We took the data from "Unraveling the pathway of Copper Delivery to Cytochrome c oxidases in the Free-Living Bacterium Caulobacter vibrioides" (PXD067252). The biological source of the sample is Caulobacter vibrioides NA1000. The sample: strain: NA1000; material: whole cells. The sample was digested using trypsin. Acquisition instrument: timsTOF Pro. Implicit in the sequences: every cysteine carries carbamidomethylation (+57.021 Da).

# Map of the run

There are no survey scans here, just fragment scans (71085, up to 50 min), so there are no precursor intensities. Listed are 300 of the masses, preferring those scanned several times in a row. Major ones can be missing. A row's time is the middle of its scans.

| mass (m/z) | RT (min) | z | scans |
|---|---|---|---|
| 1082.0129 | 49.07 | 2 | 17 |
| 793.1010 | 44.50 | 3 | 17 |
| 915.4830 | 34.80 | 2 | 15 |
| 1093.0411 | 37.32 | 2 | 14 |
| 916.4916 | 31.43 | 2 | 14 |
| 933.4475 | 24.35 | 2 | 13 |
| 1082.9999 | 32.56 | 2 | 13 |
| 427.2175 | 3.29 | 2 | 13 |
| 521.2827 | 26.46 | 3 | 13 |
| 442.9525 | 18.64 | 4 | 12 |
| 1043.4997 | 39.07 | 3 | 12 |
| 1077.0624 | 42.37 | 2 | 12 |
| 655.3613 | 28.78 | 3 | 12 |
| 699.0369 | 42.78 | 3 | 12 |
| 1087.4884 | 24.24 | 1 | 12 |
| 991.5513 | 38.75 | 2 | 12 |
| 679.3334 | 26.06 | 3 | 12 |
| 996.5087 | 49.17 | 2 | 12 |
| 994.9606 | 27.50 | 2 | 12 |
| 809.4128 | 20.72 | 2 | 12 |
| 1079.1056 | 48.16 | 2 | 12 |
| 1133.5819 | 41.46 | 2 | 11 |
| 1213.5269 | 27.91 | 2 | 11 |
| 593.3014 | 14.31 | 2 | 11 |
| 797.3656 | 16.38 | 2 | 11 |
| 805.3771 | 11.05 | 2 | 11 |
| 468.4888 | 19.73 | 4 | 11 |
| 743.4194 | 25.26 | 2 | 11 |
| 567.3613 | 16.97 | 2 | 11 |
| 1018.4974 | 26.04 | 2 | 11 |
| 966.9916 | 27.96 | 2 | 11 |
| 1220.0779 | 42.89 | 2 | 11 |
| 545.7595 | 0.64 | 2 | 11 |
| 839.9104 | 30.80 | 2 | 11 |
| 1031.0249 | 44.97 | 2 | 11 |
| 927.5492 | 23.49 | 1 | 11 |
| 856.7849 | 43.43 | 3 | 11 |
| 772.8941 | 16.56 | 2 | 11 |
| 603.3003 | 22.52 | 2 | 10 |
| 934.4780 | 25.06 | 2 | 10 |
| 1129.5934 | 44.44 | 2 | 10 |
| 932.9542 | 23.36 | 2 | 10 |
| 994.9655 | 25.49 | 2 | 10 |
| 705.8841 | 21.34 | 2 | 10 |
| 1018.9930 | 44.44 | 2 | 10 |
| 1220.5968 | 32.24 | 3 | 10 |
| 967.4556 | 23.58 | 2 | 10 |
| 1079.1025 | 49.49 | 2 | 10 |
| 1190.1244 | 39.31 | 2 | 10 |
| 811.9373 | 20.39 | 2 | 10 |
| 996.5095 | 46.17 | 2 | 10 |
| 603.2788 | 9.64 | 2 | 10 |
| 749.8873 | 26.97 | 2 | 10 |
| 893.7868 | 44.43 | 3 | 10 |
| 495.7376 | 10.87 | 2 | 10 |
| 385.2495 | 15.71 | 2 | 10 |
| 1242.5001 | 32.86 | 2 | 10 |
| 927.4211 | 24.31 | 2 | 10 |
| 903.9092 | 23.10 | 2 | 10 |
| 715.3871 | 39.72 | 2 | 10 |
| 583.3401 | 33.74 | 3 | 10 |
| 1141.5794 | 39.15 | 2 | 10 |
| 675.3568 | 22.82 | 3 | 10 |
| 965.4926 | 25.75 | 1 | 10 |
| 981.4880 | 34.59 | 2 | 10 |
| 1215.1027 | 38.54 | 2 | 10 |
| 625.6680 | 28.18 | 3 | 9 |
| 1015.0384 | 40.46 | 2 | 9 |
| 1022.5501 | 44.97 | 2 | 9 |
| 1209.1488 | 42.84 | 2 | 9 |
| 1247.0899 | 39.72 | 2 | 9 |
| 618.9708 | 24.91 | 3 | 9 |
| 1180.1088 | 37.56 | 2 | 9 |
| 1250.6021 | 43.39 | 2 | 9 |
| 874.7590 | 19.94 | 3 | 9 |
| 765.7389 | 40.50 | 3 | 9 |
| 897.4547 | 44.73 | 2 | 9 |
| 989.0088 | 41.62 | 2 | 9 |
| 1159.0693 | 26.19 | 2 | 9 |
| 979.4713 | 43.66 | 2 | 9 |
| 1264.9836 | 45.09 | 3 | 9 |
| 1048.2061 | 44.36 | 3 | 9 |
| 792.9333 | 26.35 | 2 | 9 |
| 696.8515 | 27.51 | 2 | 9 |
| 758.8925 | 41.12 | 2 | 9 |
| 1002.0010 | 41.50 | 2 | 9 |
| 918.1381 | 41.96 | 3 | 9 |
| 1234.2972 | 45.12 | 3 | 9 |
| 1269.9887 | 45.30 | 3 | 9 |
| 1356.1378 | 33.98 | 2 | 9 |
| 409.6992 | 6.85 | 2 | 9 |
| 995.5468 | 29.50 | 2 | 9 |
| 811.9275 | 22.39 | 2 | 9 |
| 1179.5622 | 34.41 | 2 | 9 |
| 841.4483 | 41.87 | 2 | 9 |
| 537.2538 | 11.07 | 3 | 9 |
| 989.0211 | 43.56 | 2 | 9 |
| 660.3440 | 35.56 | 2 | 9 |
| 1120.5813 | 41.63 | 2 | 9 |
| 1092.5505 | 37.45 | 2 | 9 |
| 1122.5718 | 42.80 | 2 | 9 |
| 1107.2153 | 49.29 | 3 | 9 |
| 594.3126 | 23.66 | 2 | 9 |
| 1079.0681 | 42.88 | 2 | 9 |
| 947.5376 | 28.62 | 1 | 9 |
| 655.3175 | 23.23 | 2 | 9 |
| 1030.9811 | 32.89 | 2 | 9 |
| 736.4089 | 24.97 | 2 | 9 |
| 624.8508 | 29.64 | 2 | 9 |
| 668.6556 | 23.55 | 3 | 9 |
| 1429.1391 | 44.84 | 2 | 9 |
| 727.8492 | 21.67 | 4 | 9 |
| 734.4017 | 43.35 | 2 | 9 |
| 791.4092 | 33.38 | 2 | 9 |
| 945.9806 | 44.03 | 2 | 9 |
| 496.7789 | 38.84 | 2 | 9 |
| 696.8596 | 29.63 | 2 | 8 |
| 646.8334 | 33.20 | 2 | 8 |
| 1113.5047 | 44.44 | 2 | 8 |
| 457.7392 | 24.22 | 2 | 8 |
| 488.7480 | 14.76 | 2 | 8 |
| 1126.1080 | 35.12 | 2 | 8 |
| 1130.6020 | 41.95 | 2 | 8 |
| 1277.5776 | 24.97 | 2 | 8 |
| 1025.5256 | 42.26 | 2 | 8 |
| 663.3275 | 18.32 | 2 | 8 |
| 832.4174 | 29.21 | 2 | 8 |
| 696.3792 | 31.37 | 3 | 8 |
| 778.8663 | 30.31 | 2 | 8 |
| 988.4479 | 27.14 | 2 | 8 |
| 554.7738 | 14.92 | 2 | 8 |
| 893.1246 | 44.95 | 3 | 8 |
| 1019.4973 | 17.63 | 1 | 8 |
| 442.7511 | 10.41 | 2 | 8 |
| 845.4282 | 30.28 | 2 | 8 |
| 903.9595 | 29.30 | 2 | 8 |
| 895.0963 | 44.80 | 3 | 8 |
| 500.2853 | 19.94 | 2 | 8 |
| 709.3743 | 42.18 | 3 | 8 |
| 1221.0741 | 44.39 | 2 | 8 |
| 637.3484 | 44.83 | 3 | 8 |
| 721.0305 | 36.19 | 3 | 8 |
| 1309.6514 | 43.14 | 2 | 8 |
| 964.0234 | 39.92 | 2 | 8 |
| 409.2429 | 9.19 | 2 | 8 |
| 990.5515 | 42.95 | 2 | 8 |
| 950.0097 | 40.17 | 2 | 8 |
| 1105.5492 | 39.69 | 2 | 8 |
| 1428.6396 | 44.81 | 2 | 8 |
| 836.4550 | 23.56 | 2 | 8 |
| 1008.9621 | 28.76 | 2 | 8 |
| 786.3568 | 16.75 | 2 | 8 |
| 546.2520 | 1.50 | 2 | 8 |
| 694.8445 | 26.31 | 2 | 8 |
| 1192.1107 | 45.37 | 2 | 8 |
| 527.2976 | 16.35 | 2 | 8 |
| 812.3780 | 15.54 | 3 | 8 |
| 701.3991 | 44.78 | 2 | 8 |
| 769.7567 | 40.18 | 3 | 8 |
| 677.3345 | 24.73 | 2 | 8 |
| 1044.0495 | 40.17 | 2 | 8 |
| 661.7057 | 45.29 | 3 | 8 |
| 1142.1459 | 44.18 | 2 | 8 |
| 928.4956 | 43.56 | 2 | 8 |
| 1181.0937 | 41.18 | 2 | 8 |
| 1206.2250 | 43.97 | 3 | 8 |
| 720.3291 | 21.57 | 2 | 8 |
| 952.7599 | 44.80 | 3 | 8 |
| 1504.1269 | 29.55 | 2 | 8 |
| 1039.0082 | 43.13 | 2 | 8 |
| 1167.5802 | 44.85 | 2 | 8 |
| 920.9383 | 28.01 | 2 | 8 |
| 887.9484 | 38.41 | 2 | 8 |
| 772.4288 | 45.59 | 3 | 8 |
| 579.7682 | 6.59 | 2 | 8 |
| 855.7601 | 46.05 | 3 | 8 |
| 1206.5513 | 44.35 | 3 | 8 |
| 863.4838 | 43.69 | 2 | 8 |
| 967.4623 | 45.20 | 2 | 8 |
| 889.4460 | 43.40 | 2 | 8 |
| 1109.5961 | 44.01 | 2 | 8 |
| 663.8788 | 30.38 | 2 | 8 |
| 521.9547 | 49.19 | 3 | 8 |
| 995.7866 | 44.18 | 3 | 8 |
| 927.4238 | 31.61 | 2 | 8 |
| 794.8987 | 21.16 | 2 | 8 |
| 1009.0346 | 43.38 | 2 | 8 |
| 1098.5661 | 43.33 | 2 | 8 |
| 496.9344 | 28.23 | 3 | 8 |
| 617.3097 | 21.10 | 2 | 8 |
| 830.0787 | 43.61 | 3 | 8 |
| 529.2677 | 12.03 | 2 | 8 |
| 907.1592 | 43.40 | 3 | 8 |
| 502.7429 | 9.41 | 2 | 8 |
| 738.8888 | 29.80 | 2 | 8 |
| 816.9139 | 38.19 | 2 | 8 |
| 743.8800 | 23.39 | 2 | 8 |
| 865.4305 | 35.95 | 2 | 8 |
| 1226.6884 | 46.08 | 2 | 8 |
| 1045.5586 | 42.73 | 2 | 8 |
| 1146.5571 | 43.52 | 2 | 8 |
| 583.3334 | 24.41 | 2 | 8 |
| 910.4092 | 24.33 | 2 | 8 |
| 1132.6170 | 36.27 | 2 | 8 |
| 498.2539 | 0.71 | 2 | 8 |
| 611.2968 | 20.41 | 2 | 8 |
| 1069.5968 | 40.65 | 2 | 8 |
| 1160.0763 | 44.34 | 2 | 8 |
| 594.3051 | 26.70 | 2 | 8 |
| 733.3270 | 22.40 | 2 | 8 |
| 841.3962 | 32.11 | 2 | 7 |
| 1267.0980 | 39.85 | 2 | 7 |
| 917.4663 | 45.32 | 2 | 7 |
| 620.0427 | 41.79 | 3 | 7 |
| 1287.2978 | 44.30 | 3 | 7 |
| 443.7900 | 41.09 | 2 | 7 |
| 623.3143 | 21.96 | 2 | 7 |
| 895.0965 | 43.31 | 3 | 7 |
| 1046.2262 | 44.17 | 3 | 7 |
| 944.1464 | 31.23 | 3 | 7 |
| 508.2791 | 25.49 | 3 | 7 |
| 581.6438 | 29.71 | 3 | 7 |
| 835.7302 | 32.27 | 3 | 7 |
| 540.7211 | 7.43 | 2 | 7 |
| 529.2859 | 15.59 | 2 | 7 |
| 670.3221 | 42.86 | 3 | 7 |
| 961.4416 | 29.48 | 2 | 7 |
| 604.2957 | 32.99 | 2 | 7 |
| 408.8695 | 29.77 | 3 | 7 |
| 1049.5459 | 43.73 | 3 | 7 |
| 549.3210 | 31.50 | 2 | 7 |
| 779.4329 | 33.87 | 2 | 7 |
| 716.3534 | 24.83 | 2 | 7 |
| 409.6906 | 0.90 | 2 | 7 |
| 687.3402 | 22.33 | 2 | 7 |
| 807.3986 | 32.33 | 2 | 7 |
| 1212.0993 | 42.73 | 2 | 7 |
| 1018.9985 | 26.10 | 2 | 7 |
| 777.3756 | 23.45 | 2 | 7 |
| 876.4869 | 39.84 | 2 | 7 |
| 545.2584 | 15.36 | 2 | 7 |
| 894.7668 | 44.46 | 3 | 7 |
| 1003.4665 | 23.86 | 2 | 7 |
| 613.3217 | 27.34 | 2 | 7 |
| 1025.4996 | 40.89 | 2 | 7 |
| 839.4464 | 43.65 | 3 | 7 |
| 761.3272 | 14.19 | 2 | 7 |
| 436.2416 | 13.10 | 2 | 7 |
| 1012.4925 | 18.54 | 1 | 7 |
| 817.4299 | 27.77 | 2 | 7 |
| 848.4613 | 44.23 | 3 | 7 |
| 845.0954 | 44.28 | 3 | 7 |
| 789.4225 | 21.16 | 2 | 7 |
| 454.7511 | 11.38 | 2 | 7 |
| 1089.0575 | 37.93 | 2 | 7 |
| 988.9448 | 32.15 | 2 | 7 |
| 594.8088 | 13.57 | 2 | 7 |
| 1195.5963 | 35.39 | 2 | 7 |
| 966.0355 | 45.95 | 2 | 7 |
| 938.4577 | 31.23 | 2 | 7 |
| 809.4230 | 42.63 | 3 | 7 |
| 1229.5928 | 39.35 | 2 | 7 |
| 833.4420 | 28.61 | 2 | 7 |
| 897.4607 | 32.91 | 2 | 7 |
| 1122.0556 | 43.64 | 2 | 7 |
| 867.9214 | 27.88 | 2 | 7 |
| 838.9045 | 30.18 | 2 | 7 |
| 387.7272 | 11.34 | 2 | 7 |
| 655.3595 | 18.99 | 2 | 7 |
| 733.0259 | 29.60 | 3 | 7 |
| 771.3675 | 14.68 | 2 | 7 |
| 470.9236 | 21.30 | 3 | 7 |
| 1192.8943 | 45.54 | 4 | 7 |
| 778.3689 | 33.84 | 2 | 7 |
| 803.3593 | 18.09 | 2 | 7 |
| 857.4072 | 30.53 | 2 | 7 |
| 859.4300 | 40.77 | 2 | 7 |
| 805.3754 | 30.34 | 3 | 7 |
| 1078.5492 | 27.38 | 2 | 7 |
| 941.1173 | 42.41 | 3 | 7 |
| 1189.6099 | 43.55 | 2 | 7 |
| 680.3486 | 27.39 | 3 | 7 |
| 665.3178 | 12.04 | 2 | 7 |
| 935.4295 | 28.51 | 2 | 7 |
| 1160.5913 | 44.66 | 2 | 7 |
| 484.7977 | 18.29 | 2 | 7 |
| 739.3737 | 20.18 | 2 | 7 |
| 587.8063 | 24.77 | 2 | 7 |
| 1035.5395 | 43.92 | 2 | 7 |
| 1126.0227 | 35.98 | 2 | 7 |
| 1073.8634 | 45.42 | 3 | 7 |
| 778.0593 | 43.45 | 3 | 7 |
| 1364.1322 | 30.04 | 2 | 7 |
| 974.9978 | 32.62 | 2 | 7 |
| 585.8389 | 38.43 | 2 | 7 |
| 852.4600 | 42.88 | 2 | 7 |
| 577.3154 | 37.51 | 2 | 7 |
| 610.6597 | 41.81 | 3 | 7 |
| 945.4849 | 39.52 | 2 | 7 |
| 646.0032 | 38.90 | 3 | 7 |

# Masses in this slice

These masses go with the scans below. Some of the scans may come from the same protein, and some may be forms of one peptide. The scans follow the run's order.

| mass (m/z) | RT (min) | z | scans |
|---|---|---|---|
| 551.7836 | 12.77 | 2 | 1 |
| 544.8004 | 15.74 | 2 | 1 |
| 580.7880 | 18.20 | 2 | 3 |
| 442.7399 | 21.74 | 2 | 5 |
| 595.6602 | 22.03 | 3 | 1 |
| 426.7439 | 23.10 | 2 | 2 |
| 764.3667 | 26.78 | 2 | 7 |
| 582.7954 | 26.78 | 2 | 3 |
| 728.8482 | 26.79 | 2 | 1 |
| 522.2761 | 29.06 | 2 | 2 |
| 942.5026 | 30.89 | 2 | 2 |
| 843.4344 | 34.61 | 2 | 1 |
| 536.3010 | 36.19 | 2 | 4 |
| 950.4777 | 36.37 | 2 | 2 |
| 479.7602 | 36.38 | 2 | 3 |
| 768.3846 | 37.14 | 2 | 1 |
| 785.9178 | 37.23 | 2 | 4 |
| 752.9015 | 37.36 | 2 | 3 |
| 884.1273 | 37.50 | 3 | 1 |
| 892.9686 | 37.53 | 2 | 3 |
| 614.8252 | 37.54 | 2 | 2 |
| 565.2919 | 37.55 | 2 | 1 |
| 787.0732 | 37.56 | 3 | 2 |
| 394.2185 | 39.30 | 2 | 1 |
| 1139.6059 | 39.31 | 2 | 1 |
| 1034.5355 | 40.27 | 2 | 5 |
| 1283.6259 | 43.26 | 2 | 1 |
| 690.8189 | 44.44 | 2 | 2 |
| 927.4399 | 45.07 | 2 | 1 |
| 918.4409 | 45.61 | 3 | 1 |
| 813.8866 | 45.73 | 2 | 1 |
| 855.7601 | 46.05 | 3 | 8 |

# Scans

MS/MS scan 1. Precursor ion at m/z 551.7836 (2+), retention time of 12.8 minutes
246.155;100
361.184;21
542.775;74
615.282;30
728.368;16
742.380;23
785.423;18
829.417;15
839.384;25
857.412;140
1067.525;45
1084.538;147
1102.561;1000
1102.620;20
Peak annotations: y2 +AR at 246.155 | y3 +D at 361.184 | b7 at 742.380 | b8 +D at 857.412 | y5-NH3 at 615.282 | y6-NH3 at 728.368 | y7-NH3 at 829.417 | parent-H2O++ at 542.775 | parent at 1102.561
Shortlist:
1) QGATIRDDAR, 60%
2) other, 40%
From: TonB-dependent outer membrane receptor ChvT (chvT, A0A0H3CCA6), if the peptide is right

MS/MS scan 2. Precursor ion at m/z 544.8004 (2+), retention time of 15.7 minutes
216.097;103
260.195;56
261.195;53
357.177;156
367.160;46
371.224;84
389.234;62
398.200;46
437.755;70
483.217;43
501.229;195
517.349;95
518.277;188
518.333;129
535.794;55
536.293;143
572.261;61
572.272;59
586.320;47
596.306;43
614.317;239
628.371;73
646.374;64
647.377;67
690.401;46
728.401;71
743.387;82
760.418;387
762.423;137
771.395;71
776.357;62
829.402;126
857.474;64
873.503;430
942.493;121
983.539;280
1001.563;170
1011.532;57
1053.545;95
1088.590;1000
Peak annotations: y2 +LK at 260.195 | y3 +E at 389.234 | y5 +EK at 646.374 | y6 +N at 760.418 | y7 +L at 873.503 | y8 +Q at 1001.563 | b2 +SQ at 216.097 | b5 +LNE at 572.272 | b7 +KE at 829.402 | b8 +L at 942.493 | y3-H2O at 371.224 | y5-H2O at 628.371 | y6-NH3 at 743.387 | y8-H2O at 983.539 | parent-H2O++ at 535.794 | parent-NH3++ at 536.293 | parent at 1088.590 | internal LNE at 357.177 | internal NEKE at 501.229
Shortlist:
1) SQLNEKELK, 99%
From: TonB-dependent outer membrane receptor ChvT (chvT, A0A0H3CCA6)

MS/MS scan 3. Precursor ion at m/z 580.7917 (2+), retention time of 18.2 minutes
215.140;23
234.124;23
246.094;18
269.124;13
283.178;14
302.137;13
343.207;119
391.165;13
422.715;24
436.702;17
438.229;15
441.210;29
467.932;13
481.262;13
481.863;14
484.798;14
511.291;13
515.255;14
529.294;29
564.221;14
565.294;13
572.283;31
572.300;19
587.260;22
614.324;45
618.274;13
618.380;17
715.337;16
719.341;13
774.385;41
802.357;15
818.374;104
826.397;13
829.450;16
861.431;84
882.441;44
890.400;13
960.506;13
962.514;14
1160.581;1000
Peak annotations: y3 +APR at 343.207 | y6 +GVD at 614.324 | b3 +NFE at 391.165 | b7 at 818.374 | y4-NH3 at 441.210 | y8-NH3 at 882.441 | y9-NH3++ at 515.255 | b5-NH3 at 587.260 | b8-NH3++ at 436.702 | a2 at 234.124 | parent-NH3++ at 572.283 | parent at 1160.581
Shortlist:
1) NFERGVDAPR, 55%
2) other, 45%
From: TonB-dependent outer membrane receptor ChvT (chvT, A0A0H3CCA6), if the peptide is right

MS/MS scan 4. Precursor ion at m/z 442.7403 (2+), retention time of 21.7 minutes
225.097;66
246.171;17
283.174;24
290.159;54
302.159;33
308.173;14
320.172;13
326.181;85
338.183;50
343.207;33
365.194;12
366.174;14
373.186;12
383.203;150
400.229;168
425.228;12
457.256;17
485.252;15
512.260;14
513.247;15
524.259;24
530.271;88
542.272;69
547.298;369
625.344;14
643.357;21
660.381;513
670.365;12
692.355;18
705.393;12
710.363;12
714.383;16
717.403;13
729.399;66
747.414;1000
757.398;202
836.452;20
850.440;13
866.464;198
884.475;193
Peak annotations: y3 +PAR at 343.207 | y4 +G at 400.229 | y5 +F at 547.298 | y6 +L at 660.381 | y7 +S at 747.414 | b2 +HS at 225.097 | b3 +L at 338.183 | b4 +F at 485.252 | b5 +G at 542.272 | b6++ +P at 320.172 | b7 +A at 710.363 | y3-NH3 at 326.181 | y4-NH3 at 383.203 | y5-NH3 at 530.271 | y6-NH3 at 643.357 | y7-H2O at 729.399 | b5-H2O at 524.259 | b7-H2O at 692.355 | a4 at 457.256 | parent at 884.475 | internal FGPA at 373.186
Shortlist:
1) HSLFGPAR, 99%
From: TonB-dependent outer membrane receptor ChvT (chvT, A0A0H3CCA6)

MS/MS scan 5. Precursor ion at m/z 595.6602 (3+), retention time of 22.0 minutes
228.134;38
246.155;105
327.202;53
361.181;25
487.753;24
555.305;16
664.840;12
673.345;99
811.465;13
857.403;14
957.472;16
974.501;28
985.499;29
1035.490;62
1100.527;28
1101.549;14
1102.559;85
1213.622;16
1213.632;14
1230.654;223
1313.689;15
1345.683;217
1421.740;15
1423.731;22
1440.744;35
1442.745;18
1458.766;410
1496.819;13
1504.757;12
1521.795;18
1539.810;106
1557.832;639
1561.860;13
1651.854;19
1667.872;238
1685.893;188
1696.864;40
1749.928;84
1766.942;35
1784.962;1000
Peak annotations: y2 +AR at 246.155 | y3 +D at 361.181 | y9 at 974.501 | y9++ at 487.753 | y10 +Q at 1102.559 | y11 +K at 1230.654 | y12 +D at 1345.683 | y12++ at 673.345 | y13 +L at 1458.766 | y14 +V at 1557.832 | y15 +Q at 1685.893 | b2 +VQ at 228.134 | b3 +V at 327.202 | b7 at 811.465 | b14 at 1539.810 | y9-NH3 at 957.472 | y11-NH3 at 1213.632 | y13-H2O at 1440.744 | y15-H2O at 1667.872 | b14-H2O at 1521.795 | parent at 1784.962
Shortlist:
1) VQVLDKQGATIRDDAR, 99%
From: TonB-dependent outer membrane receptor ChvT (chvT, A0A0H3CCA6)

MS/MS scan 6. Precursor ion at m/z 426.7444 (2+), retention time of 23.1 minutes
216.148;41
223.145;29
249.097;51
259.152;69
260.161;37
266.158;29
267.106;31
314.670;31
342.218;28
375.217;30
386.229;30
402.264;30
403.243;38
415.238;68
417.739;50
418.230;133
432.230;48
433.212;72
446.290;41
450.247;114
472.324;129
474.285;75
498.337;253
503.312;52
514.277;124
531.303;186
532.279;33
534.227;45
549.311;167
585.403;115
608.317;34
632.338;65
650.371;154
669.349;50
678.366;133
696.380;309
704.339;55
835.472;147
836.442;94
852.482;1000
Peak annotations: y4 at 450.247 | y5 +V at 549.311 | y6 +F at 696.380 | b3 +RFV at 403.243 | b4 +A at 474.285 | b5 +G at 531.303 | b5++ at 266.158 | b6 +F at 678.366 | y4-H2O at 432.230 | y4-NH3 at 433.212 | y5-NH3 at 532.279 | b5-NH3 at 514.277 | a4 at 446.290 | a6 at 650.371 | parent-H2O++ at 417.739 | parent-NH3++ at 418.230 | parent at 852.482
Shortlist:
1) RFVAGFR, 99%
From: TonB-dependent outer membrane receptor ChvT (chvT, A0A0H3CCA6)

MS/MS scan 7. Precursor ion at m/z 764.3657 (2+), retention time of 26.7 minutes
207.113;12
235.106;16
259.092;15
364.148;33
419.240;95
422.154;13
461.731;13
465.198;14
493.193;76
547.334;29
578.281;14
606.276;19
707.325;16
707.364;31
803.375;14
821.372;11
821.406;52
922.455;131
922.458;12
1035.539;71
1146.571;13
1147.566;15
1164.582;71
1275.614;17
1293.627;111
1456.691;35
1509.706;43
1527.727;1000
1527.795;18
Peak annotations: y3 +PFR at 419.240 | y4 +K at 547.334 | y5 +C at 707.364 | y6 +N at 821.406 | y7 +T at 922.455 | y7++ at 461.731 | y8 +I at 1035.539 | y9 +E at 1164.582 | y10 +E at 1293.627 | y11 +Y at 1456.691 | b2 +AY at 235.106 | b3 +E at 364.148 | b4 +E at 493.193 | b5 +I at 606.276 | b6 +T at 707.325 | b7 +N at 821.372 | y9-H2O at 1146.571 | y10-H2O at 1275.614 | a2 at 207.113 | a4 at 465.198 | a5 at 578.281 | parent at 1527.727 | internal EE at 259.092 | internal YEE at 422.154 | y9-H2O isotope at 1147.566
Shortlist:
1) AYEEITNCKPFR, 99%
From: TonB-dependent outer membrane receptor ChvT (chvT, A0A0H3CCA6)

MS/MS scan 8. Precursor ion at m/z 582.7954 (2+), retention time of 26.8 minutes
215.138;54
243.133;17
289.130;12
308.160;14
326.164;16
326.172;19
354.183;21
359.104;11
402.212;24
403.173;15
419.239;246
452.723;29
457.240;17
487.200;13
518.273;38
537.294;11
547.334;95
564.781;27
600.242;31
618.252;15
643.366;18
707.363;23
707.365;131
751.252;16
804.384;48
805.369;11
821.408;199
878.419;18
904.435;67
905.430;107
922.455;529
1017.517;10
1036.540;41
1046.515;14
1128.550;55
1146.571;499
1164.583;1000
Against scan 7, the neutral mass is about 363.14 Da lighter. The peaks in common include scan 7's y3, y4, y5, y6 and y7. Shifted by that mass: scan 7's b5 to 243.133 (b2 here).
Peak annotations: y3 +PFR at 419.239 | y4 +K at 547.334 | y5 +C at 707.365 | y5++ at 354.183 | y6 +N at 821.408 | y7 +T at 922.455 | y8++ +I at 518.273 | b2 +EI at 243.133 | b5 +TNC at 618.252 | y3-NH3 at 402.212 | y6-NH3 at 804.384 | y7-H2O at 904.435 | y7-NH3 at 905.430 | y7-H2O++ at 452.723 | y8-H2O at 1017.517 | b3-H2O at 326.172 | b5-H2O at 600.242 | a2 at 215.138 | parent at 1164.583 | internal CK at 289.130 | internal NCK at 403.173
Shortlist:
1) EITNCKPFR, 99%
From: TonB-dependent outer membrane receptor ChvT (chvT, A0A0H3CCA6)

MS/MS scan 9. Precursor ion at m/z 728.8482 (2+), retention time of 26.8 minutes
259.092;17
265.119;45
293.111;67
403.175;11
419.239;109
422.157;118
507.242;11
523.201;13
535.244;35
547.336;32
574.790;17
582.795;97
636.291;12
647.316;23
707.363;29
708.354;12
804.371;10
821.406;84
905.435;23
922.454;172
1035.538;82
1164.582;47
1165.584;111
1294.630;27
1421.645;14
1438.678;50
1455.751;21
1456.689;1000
Compared with scan 7, the neutral mass is about 71.03 Da lighter. The peaks in common include scan 7's y3, y4, y5, y6, y7, y8 and y9. Moved by the same mass: that scan's b3 to 293.111 (b2 here), b4 to 422.157 (b3 here), b5 to 535.244 (b4 here), b6 to 636.291 (b5 here).
Peak annotations: y3 +PFR at 419.239 | y4 +K at 547.336 | y5 +C at 707.363 | y6 +N at 821.406 | y7 +T at 922.454 | y8 +I at 1035.538 | y9 +E at 1164.582 | y9++ at 582.795 | y10++ +E at 647.316 | b2 +YE at 293.111 | b3 +E at 422.157 | b4 +I at 535.244 | b5 +T at 636.291 | y6-NH3 at 804.371 | y7-NH3 at 905.435 | a2 at 265.119 | a4 at 507.242 | parent at 1456.689 | internal EE at 259.092 | internal NCK at 403.175
Shortlist:
1) YEEITNCKPFR, 99%
From: TonB-dependent outer membrane receptor ChvT (chvT, A0A0H3CCA6)

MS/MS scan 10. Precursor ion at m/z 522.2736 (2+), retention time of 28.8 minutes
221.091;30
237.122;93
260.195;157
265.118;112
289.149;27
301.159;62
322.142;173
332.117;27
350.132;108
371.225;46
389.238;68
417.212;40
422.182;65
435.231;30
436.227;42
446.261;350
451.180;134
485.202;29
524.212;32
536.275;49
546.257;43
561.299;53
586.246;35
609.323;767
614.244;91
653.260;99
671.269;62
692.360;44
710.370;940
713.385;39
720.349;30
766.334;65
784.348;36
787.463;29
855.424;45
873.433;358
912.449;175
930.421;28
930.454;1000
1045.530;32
Peak annotations: y2 +LK at 260.195 | y3 +E at 389.238 | y4 +G at 446.261 | y5 +Y at 609.323 | y6 +T at 710.370 | y7 +Y at 873.433 | y8 +G at 930.454 | b7 at 784.348 | y3-H2O at 371.225 | y6-H2O at 692.360 | y7-H2O at 855.424 | y8-H2O at 912.449 | b4-H2O at 417.212 | b7-H2O at 766.334 | internal GY at 221.091 | internal YT-CO at 237.122 | internal YT at 265.118 | internal YGE at 350.132 | internal TYGE at 451.180 | internal GYTY at 485.202
Shortlist:
1) LGYTYGELK, 99%
From: TonB-dependent outer membrane receptor ChvT (chvT, A0A0H3CCA6)

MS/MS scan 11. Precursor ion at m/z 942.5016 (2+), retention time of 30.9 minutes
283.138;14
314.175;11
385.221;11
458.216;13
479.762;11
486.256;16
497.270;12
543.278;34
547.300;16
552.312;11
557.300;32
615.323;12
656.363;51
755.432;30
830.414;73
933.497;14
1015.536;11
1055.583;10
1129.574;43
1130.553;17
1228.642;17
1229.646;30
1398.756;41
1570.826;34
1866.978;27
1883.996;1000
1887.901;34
Peak annotations: y4 at 547.300 | y7 +PGE at 830.414 | y9 +GK at 1015.536 | y10 +N at 1129.574 | y11 +V at 1228.642 | y13 +GI at 1398.756 | y15 +TA at 1570.826 | b3 +VVD at 314.175 | b5 +TA at 486.256 | b6 +G at 543.278 | b7 +I at 656.363 | b8 +V at 755.432 | parent-H2O++ at 933.497 | parent at 1883.996
Shortlist:
1) VVDTAGIVNGKPGEIVCR, 90%
From: TonB-dependent outer membrane receptor ChvT (chvT, A0A0H3CCA6)

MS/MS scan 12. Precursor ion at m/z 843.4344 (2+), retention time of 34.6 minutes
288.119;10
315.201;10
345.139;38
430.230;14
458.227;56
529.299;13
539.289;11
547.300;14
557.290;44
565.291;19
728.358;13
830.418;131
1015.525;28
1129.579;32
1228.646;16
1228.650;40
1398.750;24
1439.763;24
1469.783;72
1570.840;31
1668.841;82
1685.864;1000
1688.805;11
Against scan 11, this peptide measures about 198.13 Da lighter. Shared peaks include that scan's y4, y7, y9, y10, y11, y13 and y15. Moved by the same mass: scan 11's b5 to 288.119 (b3 here), b6 to 345.139 (b4 here), b7 to 458.227 (b5 here), b8 to 557.290 (b6 here).
Peak annotations: y4 at 547.300 | y7 +PGE at 830.418 | y9 +GK at 1015.525 | y10 +N at 1129.579 | y10++ at 565.291 | y11 +V at 1228.646 | y13 +GI at 1398.750 | y14 +A at 1469.783 | y15 +T at 1570.840 | b3 +DTA at 288.119 | b4 +G at 345.139 | b5 +I at 458.227 | b6 +V at 557.290 | b8 +NG at 728.358 | a5 at 430.230 | a6 at 529.299 | parent at 1685.864
Shortlist:
1) DTAGIVNGKPGEIVCR, 99%
From: TonB-dependent outer membrane receptor ChvT (chvT, A0A0H3CCA6)

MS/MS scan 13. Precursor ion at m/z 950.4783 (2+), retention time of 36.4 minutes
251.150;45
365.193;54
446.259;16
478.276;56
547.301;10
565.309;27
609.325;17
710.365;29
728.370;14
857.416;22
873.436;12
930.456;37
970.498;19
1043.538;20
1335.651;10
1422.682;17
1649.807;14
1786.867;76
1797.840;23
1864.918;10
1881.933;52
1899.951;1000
Compared with scan 10, the neutral mass is about 856.41 Da heavier. The peaks in common include that scan's y4, y5, y6, y7 and y8.
Peak annotations: y4 at 446.259 | y5 +Y at 609.325 | y6 +T at 710.365 | y7 +Y at 873.436 | y8 +G at 930.456 | y9 +L at 1043.538 | y11 +YE at 1335.651 | y12 +S at 1422.682 | y14 +NL at 1649.807 | y15 +H at 1786.867 | b2 +IH at 251.150 | b3 +N at 365.193 | b4 +L at 478.276 | b5 +S at 565.309 | b6 +Y at 728.370 | b7 +E at 857.416 | b8 +L at 970.498 | b5-H2O at 547.301 | parent at 1899.951
Shortlist:
1) IHNLSYELGYTYGELK, 99%
From: TonB-dependent outer membrane receptor ChvT (chvT, A0A0H3CCA6)

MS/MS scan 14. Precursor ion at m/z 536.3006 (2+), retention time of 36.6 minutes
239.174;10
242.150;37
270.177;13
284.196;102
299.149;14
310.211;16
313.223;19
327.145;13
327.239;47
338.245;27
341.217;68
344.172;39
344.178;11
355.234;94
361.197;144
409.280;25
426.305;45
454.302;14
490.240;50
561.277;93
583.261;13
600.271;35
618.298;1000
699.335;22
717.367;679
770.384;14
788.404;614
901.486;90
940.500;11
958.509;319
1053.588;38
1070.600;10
Peak annotations: y2 +WR at 361.197 | y3 +E at 490.240 | y4 +A at 561.277 | y5 +G at 618.298 | y6 +V at 717.367 | y7 +A at 788.404 | y8 +L at 901.486 | y9 +G at 958.509 | b3 +IGL at 284.196 | b4 +A at 355.234 | b5 +V at 454.302 | y2-NH3 at 344.172 | y9-H2O at 940.500 | a4 at 327.239 | a5 at 426.305 | internal GLA at 242.150 | internal GLAV at 341.217
Shortlist:
1) IGLAVGAEWR, 99%
From: TonB-dependent outer membrane receptor ChvT (chvT, A0A0H3CCA6)

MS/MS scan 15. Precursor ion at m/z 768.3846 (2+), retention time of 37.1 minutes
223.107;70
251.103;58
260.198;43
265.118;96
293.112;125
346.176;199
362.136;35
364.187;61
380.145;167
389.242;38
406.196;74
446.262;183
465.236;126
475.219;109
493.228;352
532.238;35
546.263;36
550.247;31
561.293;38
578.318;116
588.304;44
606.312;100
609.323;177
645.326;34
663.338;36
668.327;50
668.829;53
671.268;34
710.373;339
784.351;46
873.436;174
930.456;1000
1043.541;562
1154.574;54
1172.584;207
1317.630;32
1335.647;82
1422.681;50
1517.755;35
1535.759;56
Relative to scan 13, this peptide measures about 364.19 Da lighter. Recurring here: that scan's y4, y5, y6, y7, y8, y9, y11 and y12. Moved by the same mass: that scan's b6 to 364.187 (b3 here), b7 to 493.228 (b4 here), b8 to 606.312 (b5 here).
Peak annotations: y2 +LK at 260.198 | y3 +E at 389.242 | y4 +G at 446.262 | y5 +Y at 609.323 | y6 +T at 710.373 | y7 +Y at 873.436 | y8 +G at 930.456 | y9 +L at 1043.541 | y10 +E at 1172.584 | y11 +Y at 1335.647 | y11++ at 668.327 | y12 +S at 1422.681 | b3 +LSY at 364.187 | b4 +E at 493.228 | b5 +L at 606.312 | b6 +G at 663.338 | y10-H2O at 1154.574 | y11-H2O at 1317.630 | b3-H2O at 346.176 | b4-H2O at 475.219 | b5-H2O at 588.304 | b6-H2O at 645.326 | a4 at 465.236 | a5 at 578.318 | parent at 1535.759 | internal SY-CO at 223.107 | internal SY at 251.103 | internal YT at 265.118 | internal YE at 293.112 | internal SYE-H2O at 362.136 | internal SYE at 380.145 | internal YEL at 406.196 | y11++ isotope at 668.829
Shortlist:
1) LSYELGYTYGELK, 99%
From: TonB-dependent outer membrane receptor ChvT (chvT, A0A0H3CCA6)

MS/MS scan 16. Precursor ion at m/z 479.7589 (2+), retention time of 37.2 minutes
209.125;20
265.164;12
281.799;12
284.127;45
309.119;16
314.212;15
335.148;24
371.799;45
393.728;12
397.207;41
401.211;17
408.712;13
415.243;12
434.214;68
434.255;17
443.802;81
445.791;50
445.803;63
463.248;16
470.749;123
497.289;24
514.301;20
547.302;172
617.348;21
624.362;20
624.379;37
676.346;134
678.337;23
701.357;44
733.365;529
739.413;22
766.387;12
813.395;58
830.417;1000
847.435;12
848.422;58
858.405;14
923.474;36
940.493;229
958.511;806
Peak annotations: y2 +CR at 335.148 | y3 +V at 434.214 | y4 +I at 547.302 | y5 +E at 676.346 | y6 +G at 733.365 | y7 +P at 830.417 | b6 at 624.379 | y7-NH3 at 813.395 | b2-NH3 at 209.125 | b3-H2O at 265.164 | b7-H2O at 766.387 | parent-H2O++ at 470.749 | parent at 958.511 | internal PGEI at 397.207
Shortlist:
1) KPGEIVCR, 99%
From: TonB-dependent outer membrane receptor ChvT (chvT, A0A0H3CCA6)

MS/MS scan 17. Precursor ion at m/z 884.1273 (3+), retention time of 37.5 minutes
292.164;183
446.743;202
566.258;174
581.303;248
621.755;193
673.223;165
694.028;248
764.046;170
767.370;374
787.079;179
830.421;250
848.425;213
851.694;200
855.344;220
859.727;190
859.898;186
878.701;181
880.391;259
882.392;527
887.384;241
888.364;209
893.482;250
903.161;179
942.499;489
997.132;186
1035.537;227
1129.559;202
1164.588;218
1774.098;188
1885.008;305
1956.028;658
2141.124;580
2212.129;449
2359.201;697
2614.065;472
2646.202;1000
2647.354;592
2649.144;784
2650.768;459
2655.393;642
Peak annotations: y7 at 830.421 | y10 +NGK at 1129.559 | y18++ at 942.499 | y20++ +DA at 1035.537 | y21 +A at 2141.124 | y22 +A at 2212.129 | y23 +F at 2359.201 | b2 +YK at 292.164 | b5 +FAA at 581.303 | b7 +DA at 767.370 | b8-H2O at 848.425
Shortlist:
1) YKFAADAVVDTAGIVNGKPGEIVCR, 90%
From: TonB-dependent outer membrane receptor ChvT (chvT, A0A0H3CCA6)

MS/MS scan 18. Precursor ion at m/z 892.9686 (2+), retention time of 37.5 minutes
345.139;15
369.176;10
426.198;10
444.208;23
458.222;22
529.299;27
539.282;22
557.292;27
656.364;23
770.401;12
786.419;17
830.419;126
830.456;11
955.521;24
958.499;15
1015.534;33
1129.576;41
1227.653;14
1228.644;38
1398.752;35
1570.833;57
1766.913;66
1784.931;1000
Compared with scan 11, this peptide measures about 99.07 Da lighter. Shared peaks include that scan's y7, y9, y10, y11, y13 and y15. Moved by the same mass: scan 11's b6 to 444.208 (b5 here), b7 to 557.292 (b6 here), b8 to 656.364 (b7 here).
Peak annotations: y7 at 830.419 | y9 +GK at 1015.534 | y10 +N at 1129.576 | y11 +V at 1228.644 | y13 +GI at 1398.752 | y15 +TA at 1570.833 | b5 at 444.208 | b6 +I at 557.292 | b7 +V at 656.364 | b8 +N at 770.401 | b10 +GK at 955.521 | b4-H2O at 369.176 | b5-H2O at 426.198 | b6-H2O at 539.282 | a6 at 529.299 | parent at 1784.931 | internal DTAG at 345.139
Shortlist:
1) VDTAGIVNGKPGEIVCR, 99%
From: TonB-dependent outer membrane receptor ChvT (chvT, A0A0H3CCA6)

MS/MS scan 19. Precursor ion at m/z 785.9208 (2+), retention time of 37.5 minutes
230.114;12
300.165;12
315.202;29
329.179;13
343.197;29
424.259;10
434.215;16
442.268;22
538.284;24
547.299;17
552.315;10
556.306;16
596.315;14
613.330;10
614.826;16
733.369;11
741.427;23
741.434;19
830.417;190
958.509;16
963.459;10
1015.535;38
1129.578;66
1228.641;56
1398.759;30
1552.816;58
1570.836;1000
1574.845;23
Compared with scan 12, this peptide measures about 115.03 Da lighter. Recurring here: scan 12's y4, y7, y9, y10, y11 and y13. Shifted by that mass: scan 12's b4 to 230.114 (b3 here), b5 to 343.197 (b4 here), b6 to 442.268 (b5 here), b8 to 613.330 (b7 here).
Peak annotations: y3 +VCR at 434.215 | y4 +I at 547.299 | y6 +GE at 733.369 | y7 +P at 830.417 | y8 +K at 958.509 | y9 +G at 1015.535 | y10 +N at 1129.578 | y11 +V at 1228.641 | y11++ at 614.826 | y13 +GI at 1398.759 | b3 +TAG at 230.114 | b4 +I at 343.197 | b5 +V at 442.268 | b6 +N at 556.306 | b7 +G at 613.330 | b8 +K at 741.427 | b5-H2O at 424.259 | b7-NH3 at 596.315 | a4 at 315.202 | parent at 1570.836 | internal NGK at 300.165
Shortlist:
1) TAGIVNGKPGEIVCR, 99%
From: TonB-dependent outer membrane receptor ChvT (chvT, A0A0H3CCA6)

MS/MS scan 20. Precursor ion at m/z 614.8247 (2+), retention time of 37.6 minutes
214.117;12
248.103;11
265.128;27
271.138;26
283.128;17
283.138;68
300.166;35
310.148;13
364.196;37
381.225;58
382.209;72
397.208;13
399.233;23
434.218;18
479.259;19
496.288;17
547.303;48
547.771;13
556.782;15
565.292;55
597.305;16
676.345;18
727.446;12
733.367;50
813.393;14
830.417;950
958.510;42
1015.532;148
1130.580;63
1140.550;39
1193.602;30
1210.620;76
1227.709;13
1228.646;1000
Compared with scan 16, the neutral mass is about 270.13 Da heavier. Recurring here: scan 16's y3, y4, y5, y6 and y7.
Peak annotations: y3 +VCR at 434.218 | y4 +I at 547.303 | y5 +E at 676.345 | y6 +G at 733.367 | y7 +P at 830.417 | y8 +K at 958.510 | y9 +G at 1015.532 | y10++ +N at 565.292 | b2 +VN at 214.117 | b3 +G at 271.138 | b4 +K at 399.233 | b5 +P at 496.288 | y7-NH3 at 813.393 | y10-NH3++ at 556.782 | b4-H2O at 381.225 | b4-NH3 at 382.209 | b5-NH3 at 479.259 | parent at 1228.646 | internal NGK at 300.166 | internal PGEI at 397.208
Shortlist:
1) VNGKPGEIVCR, 99%
From: TonB-dependent outer membrane receptor ChvT (chvT, A0A0H3CCA6)

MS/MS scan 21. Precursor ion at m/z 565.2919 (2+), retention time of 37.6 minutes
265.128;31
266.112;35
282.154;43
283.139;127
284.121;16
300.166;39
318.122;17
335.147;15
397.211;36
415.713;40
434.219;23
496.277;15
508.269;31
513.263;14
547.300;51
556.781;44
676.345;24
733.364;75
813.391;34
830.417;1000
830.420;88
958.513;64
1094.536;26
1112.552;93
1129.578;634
Relative to scan 20, this peptide measures about 99.07 Da lighter. The peaks in common include scan 20's y3, y4, y5, y6, y7 and y8. Moved by the same mass: that scan's b4 to 300.166 (b3 here).
Peak annotations: y2 +CR at 335.147 | y3 +V at 434.219 | y4 +I at 547.300 | y5 +E at 676.345 | y6 +G at 733.364 | y7 +P at 830.420 | y7++ at 415.713 | y8 +K at 958.513 | y9++ +G at 508.269 | b3 +NGK at 300.166 | y2-NH3 at 318.122 | y7-NH3 at 813.391 | b3-H2O at 282.154 | b3-NH3 at 283.139 | parent-NH3++ at 556.781 | parent at 1129.578 | internal PGE-H2O at 266.112 | internal PGE at 284.121 | internal PGEIV at 496.277
Shortlist:
1) NGKPGEIVCR, 99%
From: TonB-dependent outer membrane receptor ChvT (chvT, A0A0H3CCA6)

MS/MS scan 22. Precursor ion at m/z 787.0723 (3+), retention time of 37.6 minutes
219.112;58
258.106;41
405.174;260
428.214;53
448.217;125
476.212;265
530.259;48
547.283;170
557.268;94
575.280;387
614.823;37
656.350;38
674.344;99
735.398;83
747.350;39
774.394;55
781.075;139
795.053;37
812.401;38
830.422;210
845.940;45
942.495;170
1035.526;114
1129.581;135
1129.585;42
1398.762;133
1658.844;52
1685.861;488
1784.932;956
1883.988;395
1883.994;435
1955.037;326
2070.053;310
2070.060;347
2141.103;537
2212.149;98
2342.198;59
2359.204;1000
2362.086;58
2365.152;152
Compared with scan 17, this peptide measures about 291.16 Da lighter. Shared peaks include scan 17's y7, y10, y18++, y20++, y21 and y22. Shifted by that mass: that scan's b7 to 476.212 (b5 here).
Peak annotations: y7 at 830.422 | y10 +NGK at 1129.581 | y11++ +V at 614.823 | y13 +GI at 1398.762 | y14++ +A at 735.398 | y16 +DT at 1685.861 | y17 +V at 1784.932 | y18 +V at 1883.994 | y18++ at 942.495 | y19 +A at 1955.037 | y20 +D at 2070.060 | y20++ at 1035.526 | y21 +A at 2141.103 | y22 +A at 2212.149 | b2 +FA at 219.112 | b4 +AD at 405.174 | b5 +A at 476.212 | b6 +V at 575.280 | b7 +V at 674.344 | y7-H2O at 812.401 | b6-H2O at 557.268 | b7-H2O at 656.350 | a5 at 448.217 | a6 at 547.283 | parent-H2O+++ at 781.075 | parent at 2359.204 | internal AAD at 258.106
Shortlist:
1) FAADAVVDTAGIVNGKPGEIVCR, 99%
From: TonB-dependent outer membrane receptor ChvT (chvT, A0A0H3CCA6)

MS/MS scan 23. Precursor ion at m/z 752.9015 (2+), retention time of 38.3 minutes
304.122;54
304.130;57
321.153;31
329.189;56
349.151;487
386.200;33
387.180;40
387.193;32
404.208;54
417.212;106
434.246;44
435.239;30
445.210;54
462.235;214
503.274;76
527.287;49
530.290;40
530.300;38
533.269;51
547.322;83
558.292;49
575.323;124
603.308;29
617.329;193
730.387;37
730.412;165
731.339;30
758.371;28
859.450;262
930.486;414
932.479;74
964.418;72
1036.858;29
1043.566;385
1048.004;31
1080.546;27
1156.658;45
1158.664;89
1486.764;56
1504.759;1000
Peak annotations: y3 +QEK at 404.208 | y4 +V at 503.274 | y5 +N at 617.329 | y6 +I at 730.412 | y7 +E at 859.450 | y8 +A at 930.486 | y9 +L at 1043.566 | y10 +L at 1156.658 | b3 +ANY at 349.151 | b4 +L at 462.235 | b5 +L at 575.323 | y3-H2O at 386.200 | y3-NH3 at 387.193 | b4-NH3 at 445.210 | b5-NH3 at 558.292 | b7-NH3 at 758.371 | a3 at 321.153 | a5 at 547.322
Shortlist:
1) ANYLLAEINVQEK, 99%
From: TonB-dependent outer membrane receptor ChvT (chvT, A0A0H3CCA6)

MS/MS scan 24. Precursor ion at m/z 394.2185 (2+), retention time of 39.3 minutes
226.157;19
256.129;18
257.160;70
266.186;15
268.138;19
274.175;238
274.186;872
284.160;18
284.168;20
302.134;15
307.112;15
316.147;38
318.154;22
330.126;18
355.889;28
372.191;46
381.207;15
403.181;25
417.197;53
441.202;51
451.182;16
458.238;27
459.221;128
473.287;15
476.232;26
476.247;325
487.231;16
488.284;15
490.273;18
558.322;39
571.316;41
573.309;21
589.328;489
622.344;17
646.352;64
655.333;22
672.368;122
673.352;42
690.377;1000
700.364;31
Peak annotations: y2 +VR at 274.186 | y4 +SD at 476.247 | y5 +I at 589.328 | y6 +T at 690.377 | y2-NH3 at 257.160 | y3-NH3 at 372.191 | y4-H2O at 458.238 | y4-NH3 at 459.221 | y5-H2O at 571.316 | y6-H2O at 672.368 | y6-NH3 at 673.352 | b4-H2O at 381.207 | internal SDV at 302.134 | internal TISD at 417.197
Shortlist:
1) PTISDVR, 98%
From: TonB-dependent outer membrane receptor ChvT (chvT, A0A0H3CCA6)

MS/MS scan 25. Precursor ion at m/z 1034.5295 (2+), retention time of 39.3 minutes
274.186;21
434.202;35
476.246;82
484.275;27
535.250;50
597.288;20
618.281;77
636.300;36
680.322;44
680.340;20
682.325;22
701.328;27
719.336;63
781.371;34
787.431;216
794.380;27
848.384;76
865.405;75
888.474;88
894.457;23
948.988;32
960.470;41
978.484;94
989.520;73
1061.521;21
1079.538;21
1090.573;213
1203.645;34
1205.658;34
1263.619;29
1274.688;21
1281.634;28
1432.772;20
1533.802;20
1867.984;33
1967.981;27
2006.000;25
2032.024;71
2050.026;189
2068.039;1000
Peak annotations: y2 +VR at 274.186 | y4 +SD at 476.246 | y7 +PTI at 787.431 | y8 +T at 888.474 | y9 +T at 989.520 | y10 +T at 1090.573 | y11 +I at 1203.645 | y12 +A at 1274.688 | y14 +TG at 1432.772 | y15 +T at 1533.802 | b4 at 434.202 | b5 +T at 535.250 | b6 +T at 636.300 | b8 +TG at 794.380 | b9 +A at 865.405 | b10 +I at 978.484 | b11 +T at 1079.538 | b13 +TT at 1281.634 | b6-H2O at 618.281 | b7-H2O at 719.336 | b9-NH3 at 848.384 | b10-H2O at 960.470 | b11-H2O at 1061.521 | b13-H2O at 1263.619 | parent at 2068.039
Shortlist:
1) TAFNTTTGAITTTPTISDVR, 99%
From: TonB-dependent outer membrane receptor ChvT (chvT, A0A0H3CCA6)

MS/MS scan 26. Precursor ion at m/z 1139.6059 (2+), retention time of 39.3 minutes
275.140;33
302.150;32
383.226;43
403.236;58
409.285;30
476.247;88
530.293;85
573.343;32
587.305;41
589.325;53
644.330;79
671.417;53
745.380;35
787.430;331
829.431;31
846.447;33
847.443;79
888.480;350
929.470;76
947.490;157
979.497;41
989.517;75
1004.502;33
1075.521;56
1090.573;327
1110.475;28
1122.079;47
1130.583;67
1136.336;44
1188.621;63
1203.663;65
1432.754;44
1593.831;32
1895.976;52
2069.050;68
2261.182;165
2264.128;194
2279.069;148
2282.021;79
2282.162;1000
Relative to scan 25, the neutral mass is about 210.15 Da heavier. Shared peaks include that scan's y4, y7, y8, y9, y10, y11 and y14. Shifted by that mass: that scan's b6 to 846.447 (b8 here), b10 to 1188.621 (b12 here).
Peak annotations: y4 at 476.247 | y5 +I at 589.325 | y7 +PT at 787.430 | y8 +T at 888.480 | y9 +T at 989.517 | y10 +T at 1090.573 | y11 +I at 1203.663 | y14 +TGA at 1432.754 | y18 at 1895.976 | b4 at 383.226 | b5 +F at 530.293 | b6 +N at 644.330 | b7 +T at 745.380 | b8 +T at 846.447 | b9 +T at 947.490 | b10 +G at 1004.502 | b11 +A at 1075.521 | b12 +I at 1188.621 | b9-H2O at 929.470 | parent-H2O++ at 1130.583
Shortlist:
1) PITAFNTTTGAITTTPTISDVR, 99%
From: TonB-dependent outer membrane receptor ChvT (chvT, A0A0H3CCA6)

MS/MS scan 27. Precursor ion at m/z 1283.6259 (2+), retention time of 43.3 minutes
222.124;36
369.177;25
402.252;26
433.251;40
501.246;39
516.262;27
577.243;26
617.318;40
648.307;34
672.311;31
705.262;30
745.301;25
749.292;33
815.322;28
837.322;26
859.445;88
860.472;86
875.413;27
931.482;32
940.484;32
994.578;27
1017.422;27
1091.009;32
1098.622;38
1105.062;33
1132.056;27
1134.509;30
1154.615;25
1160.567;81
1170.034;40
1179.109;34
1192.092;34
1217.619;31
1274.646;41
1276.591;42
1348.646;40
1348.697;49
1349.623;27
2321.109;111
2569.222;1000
Peak annotations: y21++ at 1132.056 | y22++ +G at 1160.567 | b9 at 875.413
Shortlist:
1) VFGPGGMTQDAAN(deam)YLLAEINVQEK, 25%
2) other, 75%
From: TonB-dependent outer membrane receptor ChvT (chvT, A0A0H3CCA6), if the peptide is right

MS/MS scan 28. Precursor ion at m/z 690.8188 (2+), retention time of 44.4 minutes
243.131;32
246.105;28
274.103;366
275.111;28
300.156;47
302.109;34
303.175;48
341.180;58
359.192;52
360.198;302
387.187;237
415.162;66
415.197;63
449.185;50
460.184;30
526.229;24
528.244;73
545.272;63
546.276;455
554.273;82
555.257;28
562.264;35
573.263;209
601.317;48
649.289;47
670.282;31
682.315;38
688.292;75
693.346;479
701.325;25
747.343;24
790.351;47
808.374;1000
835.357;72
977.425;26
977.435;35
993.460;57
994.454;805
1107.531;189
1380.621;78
Peak annotations: y3 +AGR at 303.175 | y4 +G at 360.198 | y5 +W at 546.276 | y6 +F at 693.346 | y7 +D at 808.374 | y8 +W at 994.454 | y9 +L at 1107.531 | y9++ at 554.273 | b3 +SGE at 274.103 | b4 +L at 387.187 | b5 +W at 573.263 | b6 +D at 688.292 | b7 +F at 835.357 | y7-H2O at 790.351 | y8-NH3 at 977.425 | y9-H2O++ at 545.272 | b5-H2O at 555.257 | b6-H2O at 670.282 | a3 at 246.105 | a4 at 359.192 | parent-NH3++ at 682.315 | parent at 1380.621 | internal EL at 243.131 | internal GEL at 300.156 | internal LWD at 415.197 | internal LWDF at 562.264
Shortlist:
1) SGELWDFWGAGR, 99%
From: TonB-dependent outer membrane receptor ChvT (chvT, A0A0H3CCA6)

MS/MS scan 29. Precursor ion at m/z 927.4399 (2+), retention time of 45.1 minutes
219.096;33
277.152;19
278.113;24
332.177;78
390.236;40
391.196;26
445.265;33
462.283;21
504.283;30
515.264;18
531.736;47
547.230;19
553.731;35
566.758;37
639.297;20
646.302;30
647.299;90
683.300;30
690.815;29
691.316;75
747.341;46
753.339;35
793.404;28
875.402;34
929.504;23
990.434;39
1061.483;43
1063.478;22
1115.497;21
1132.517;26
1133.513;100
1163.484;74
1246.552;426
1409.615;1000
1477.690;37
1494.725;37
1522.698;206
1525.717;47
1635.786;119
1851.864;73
Peak annotations: y2 +AE at 219.096 | y3 +L at 332.177 | y4 +L at 445.265 | y7 +ANY at 793.404 | b6 at 515.264 | b7 +M at 646.302 | b8 +T at 747.341 | b9 +Q at 875.402 | b10 +D at 990.434 | b11 +A at 1061.483 | b12 +A at 1132.517 | b13 +N at 1246.552 | b14 +Y at 1409.615 | b15 +L at 1522.698 | b16 +L at 1635.786 | b12-NH3 at 1115.497 | internal YL at 277.152 | internal NY at 278.113 | internal YLL at 390.236 | internal NYL at 391.196 | internal NYLL at 504.283
Shortlist:
1) VFGPGGMTQDAANYLLAE, 99%
From: TonB-dependent outer membrane receptor ChvT (chvT, A0A0H3CCA6)

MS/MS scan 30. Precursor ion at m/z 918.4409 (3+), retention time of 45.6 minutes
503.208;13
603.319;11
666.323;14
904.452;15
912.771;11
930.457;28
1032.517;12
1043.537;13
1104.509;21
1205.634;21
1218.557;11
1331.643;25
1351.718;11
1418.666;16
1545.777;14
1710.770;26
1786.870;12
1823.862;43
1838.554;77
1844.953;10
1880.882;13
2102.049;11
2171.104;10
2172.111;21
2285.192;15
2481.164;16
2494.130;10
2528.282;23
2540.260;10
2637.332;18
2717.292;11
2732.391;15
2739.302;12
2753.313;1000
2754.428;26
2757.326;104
Relative to scan 13, this peptide measures about 853.36 Da heavier. The peaks in common include scan 13's y8, y9 and y15. Shifted by that mass: that scan's b2 to 1104.509 (b10 here), b3 to 1218.557 (b11 here), b4 to 1331.643 (b12 here), b5 to 1418.666 (b13 here), b7 to 1710.770 (b15 here).
Peak annotations: y8 at 930.457 | y9 +L at 1043.537 | y15 at 1786.870 | y21 at 2481.164 | b5 at 503.208 | b10 at 1104.509 | b11 +N at 1218.557 | b12 +L at 1331.643 | b12++ at 666.323 | b13 +S at 1418.666 | b15 +YE at 1710.770 | b16 +L at 1823.862 | b17 +G at 1880.882 | b22 at 2494.130 | parent-NH3+++ at 912.771 | parent at 2753.313
Shortlist:
1) GSKDDFGFIHNLSYELGYTYGELK, 90%
From: TonB-dependent outer membrane receptor ChvT (chvT, A0A0H3CCA6)

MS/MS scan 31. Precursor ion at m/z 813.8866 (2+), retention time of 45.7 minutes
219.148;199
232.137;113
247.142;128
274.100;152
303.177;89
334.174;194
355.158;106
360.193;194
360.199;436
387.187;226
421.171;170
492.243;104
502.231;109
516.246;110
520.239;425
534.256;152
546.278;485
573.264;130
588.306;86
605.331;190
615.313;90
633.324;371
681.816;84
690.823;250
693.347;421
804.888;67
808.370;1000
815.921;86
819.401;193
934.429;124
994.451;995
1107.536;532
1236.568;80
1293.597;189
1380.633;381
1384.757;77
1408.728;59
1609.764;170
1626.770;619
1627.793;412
Relative to scan 28, the neutral mass is about 246.14 Da heavier. Recurring here: scan 28's y3, y4, y5, y6, y7, y8 and y9. Moved by the same mass: scan 28's b3 to 520.239 (b5 here), b4 to 633.324 (b6 here), b5 to 819.401 (b7 here), b6 to 934.429 (b8 here).
Peak annotations: y2 +GR at 232.137 | y3 +A at 303.177 | y4 +G at 360.199 | y5 +W at 546.278 | y6 +F at 693.347 | y7 +D at 808.370 | y8 +W at 994.451 | y9 +L at 1107.536 | y10 +E at 1236.568 | y11 +G at 1293.597 | y12 +S at 1380.633 | y12++ at 690.823 | b2 +FV at 247.142 | b3 +S at 334.174 | b5 +GE at 520.239 | b6 +L at 633.324 | b7 +W at 819.401 | b8 +D at 934.429 | y12-H2O++ at 681.816 | b5-H2O at 502.231 | b6-H2O at 615.313 | a2 at 219.148 | a5 at 492.243 | a6 at 605.331 | parent-H2O++ at 804.888 | parent at 1626.770 | internal SGE at 274.100 | internal SGEL at 387.187
Shortlist:
1) FVSGELWDFWGAGR, 99%
From: TonB-dependent outer membrane receptor ChvT (chvT, A0A0H3CCA6)

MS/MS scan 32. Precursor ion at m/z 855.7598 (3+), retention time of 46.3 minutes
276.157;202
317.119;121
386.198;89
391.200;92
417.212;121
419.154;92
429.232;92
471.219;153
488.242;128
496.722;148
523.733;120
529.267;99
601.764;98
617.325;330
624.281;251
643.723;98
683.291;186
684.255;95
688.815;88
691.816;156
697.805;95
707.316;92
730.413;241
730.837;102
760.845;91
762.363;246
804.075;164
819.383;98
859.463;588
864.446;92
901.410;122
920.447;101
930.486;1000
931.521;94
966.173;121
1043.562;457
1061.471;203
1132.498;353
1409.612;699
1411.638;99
Against scan 29, the neutral mass is about 711.39 Da heavier. The peaks in common include that scan's b11, b12 and b14. Moved by the same mass: that scan's y2 to 930.486 (y8 here), y3 to 1043.562 (y9 here).
Peak annotations: y2 +EK at 276.157 | y5 +NVQ at 617.325 | y6 +I at 730.413 | y7 +E at 859.463 | y8 +A at 930.486 | y9 +L at 1043.562 | b11 at 1061.471 | b12 +A at 1132.498 | b14 +NY at 1409.612 | y3-H2O at 386.198 | internal NYL at 391.200 | internal NVQE at 471.219
Shortlist:
1) VFGPGGMTQDAANYLLAEINVQEK, 90%
From: TonB-dependent outer membrane receptor ChvT (chvT, A0A0H3CCA6)

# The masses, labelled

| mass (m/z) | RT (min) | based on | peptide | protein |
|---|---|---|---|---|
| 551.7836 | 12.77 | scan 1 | QGATIRDDAR (uncertain) | chvT, if the peptide is right |
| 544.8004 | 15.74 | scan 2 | SQLNEKELK | chvT |
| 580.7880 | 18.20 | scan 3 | NFERGVDAPR (uncertain) | chvT, if the peptide is right |
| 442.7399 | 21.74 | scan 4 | HSLFGPAR | chvT |
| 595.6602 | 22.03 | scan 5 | VQVLDKQGATIRDDAR | chvT |
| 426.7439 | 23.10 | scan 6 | RFVAGFR | chvT |
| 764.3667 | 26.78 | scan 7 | AYEEITNCKPFR | chvT |
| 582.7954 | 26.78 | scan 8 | EITNCKPFR | chvT |
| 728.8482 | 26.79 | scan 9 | YEEITNCKPFR | chvT |
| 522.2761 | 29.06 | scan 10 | LGYTYGELK | chvT |
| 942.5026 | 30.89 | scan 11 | VVDTAGIVNGKPGEIVCR | chvT |
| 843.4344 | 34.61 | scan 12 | DTAGIVNGKPGEIVCR | chvT |
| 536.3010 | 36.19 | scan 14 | IGLAVGAEWR | chvT |
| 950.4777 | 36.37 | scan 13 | IHNLSYELGYTYGELK | chvT |
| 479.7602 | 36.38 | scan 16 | KPGEIVCR | chvT |
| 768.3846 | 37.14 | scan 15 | LSYELGYTYGELK | chvT |
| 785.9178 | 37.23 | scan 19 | TAGIVNGKPGEIVCR | chvT |
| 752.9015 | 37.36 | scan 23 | ANYLLAEINVQEK | chvT |
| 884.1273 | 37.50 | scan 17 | YKFAADAVVDTAGIVNGKPGEIVCR | chvT |
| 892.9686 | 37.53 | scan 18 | VDTAGIVNGKPGEIVCR | chvT |
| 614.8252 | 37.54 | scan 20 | VNGKPGEIVCR | chvT |
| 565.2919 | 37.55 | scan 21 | NGKPGEIVCR | chvT |
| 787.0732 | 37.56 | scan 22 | FAADAVVDTAGIVNGKPGEIVCR | chvT |
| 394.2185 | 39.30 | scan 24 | PTISDVR | chvT |
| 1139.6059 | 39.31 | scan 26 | PITAFNTTTGAITTTPTISDVR | chvT |
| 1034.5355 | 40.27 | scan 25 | TAFNTTTGAITTTPTISDVR | chvT |
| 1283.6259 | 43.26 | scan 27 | VFGPGGMTQDAAN(deam)YLLAEINVQEK (only a guess) | chvT, if the peptide is right |
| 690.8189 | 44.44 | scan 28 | SGELWDFWGAGR | chvT |
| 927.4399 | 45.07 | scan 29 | VFGPGGMTQDAANYLLAE | chvT |
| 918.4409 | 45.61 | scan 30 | GSKDDFGFIHNLSYELGYTYGELK | chvT |
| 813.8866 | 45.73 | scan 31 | FVSGELWDFWGAGR | chvT |
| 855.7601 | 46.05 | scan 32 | VFGPGGMTQDAANYLLAEINVQEK | chvT |

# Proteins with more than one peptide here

- Scans 2, 4, 5, 6, 7, 8, 9, 10, 11, 12, 13, 14, 15, 16, 17, 18, 19, 20, 21, 22, 23, 24, 25, 26, 28, 29, 30, 31 and 32: 29 peptides of TonB-dependent outer membrane receptor ChvT (chvT, A0A0H3CCA6). These scans cover residues 452-473, 476-523, 536-576, 592-627 and 636-659 of its 1093 residues. Scans 1, 3 and 27 may belong here too.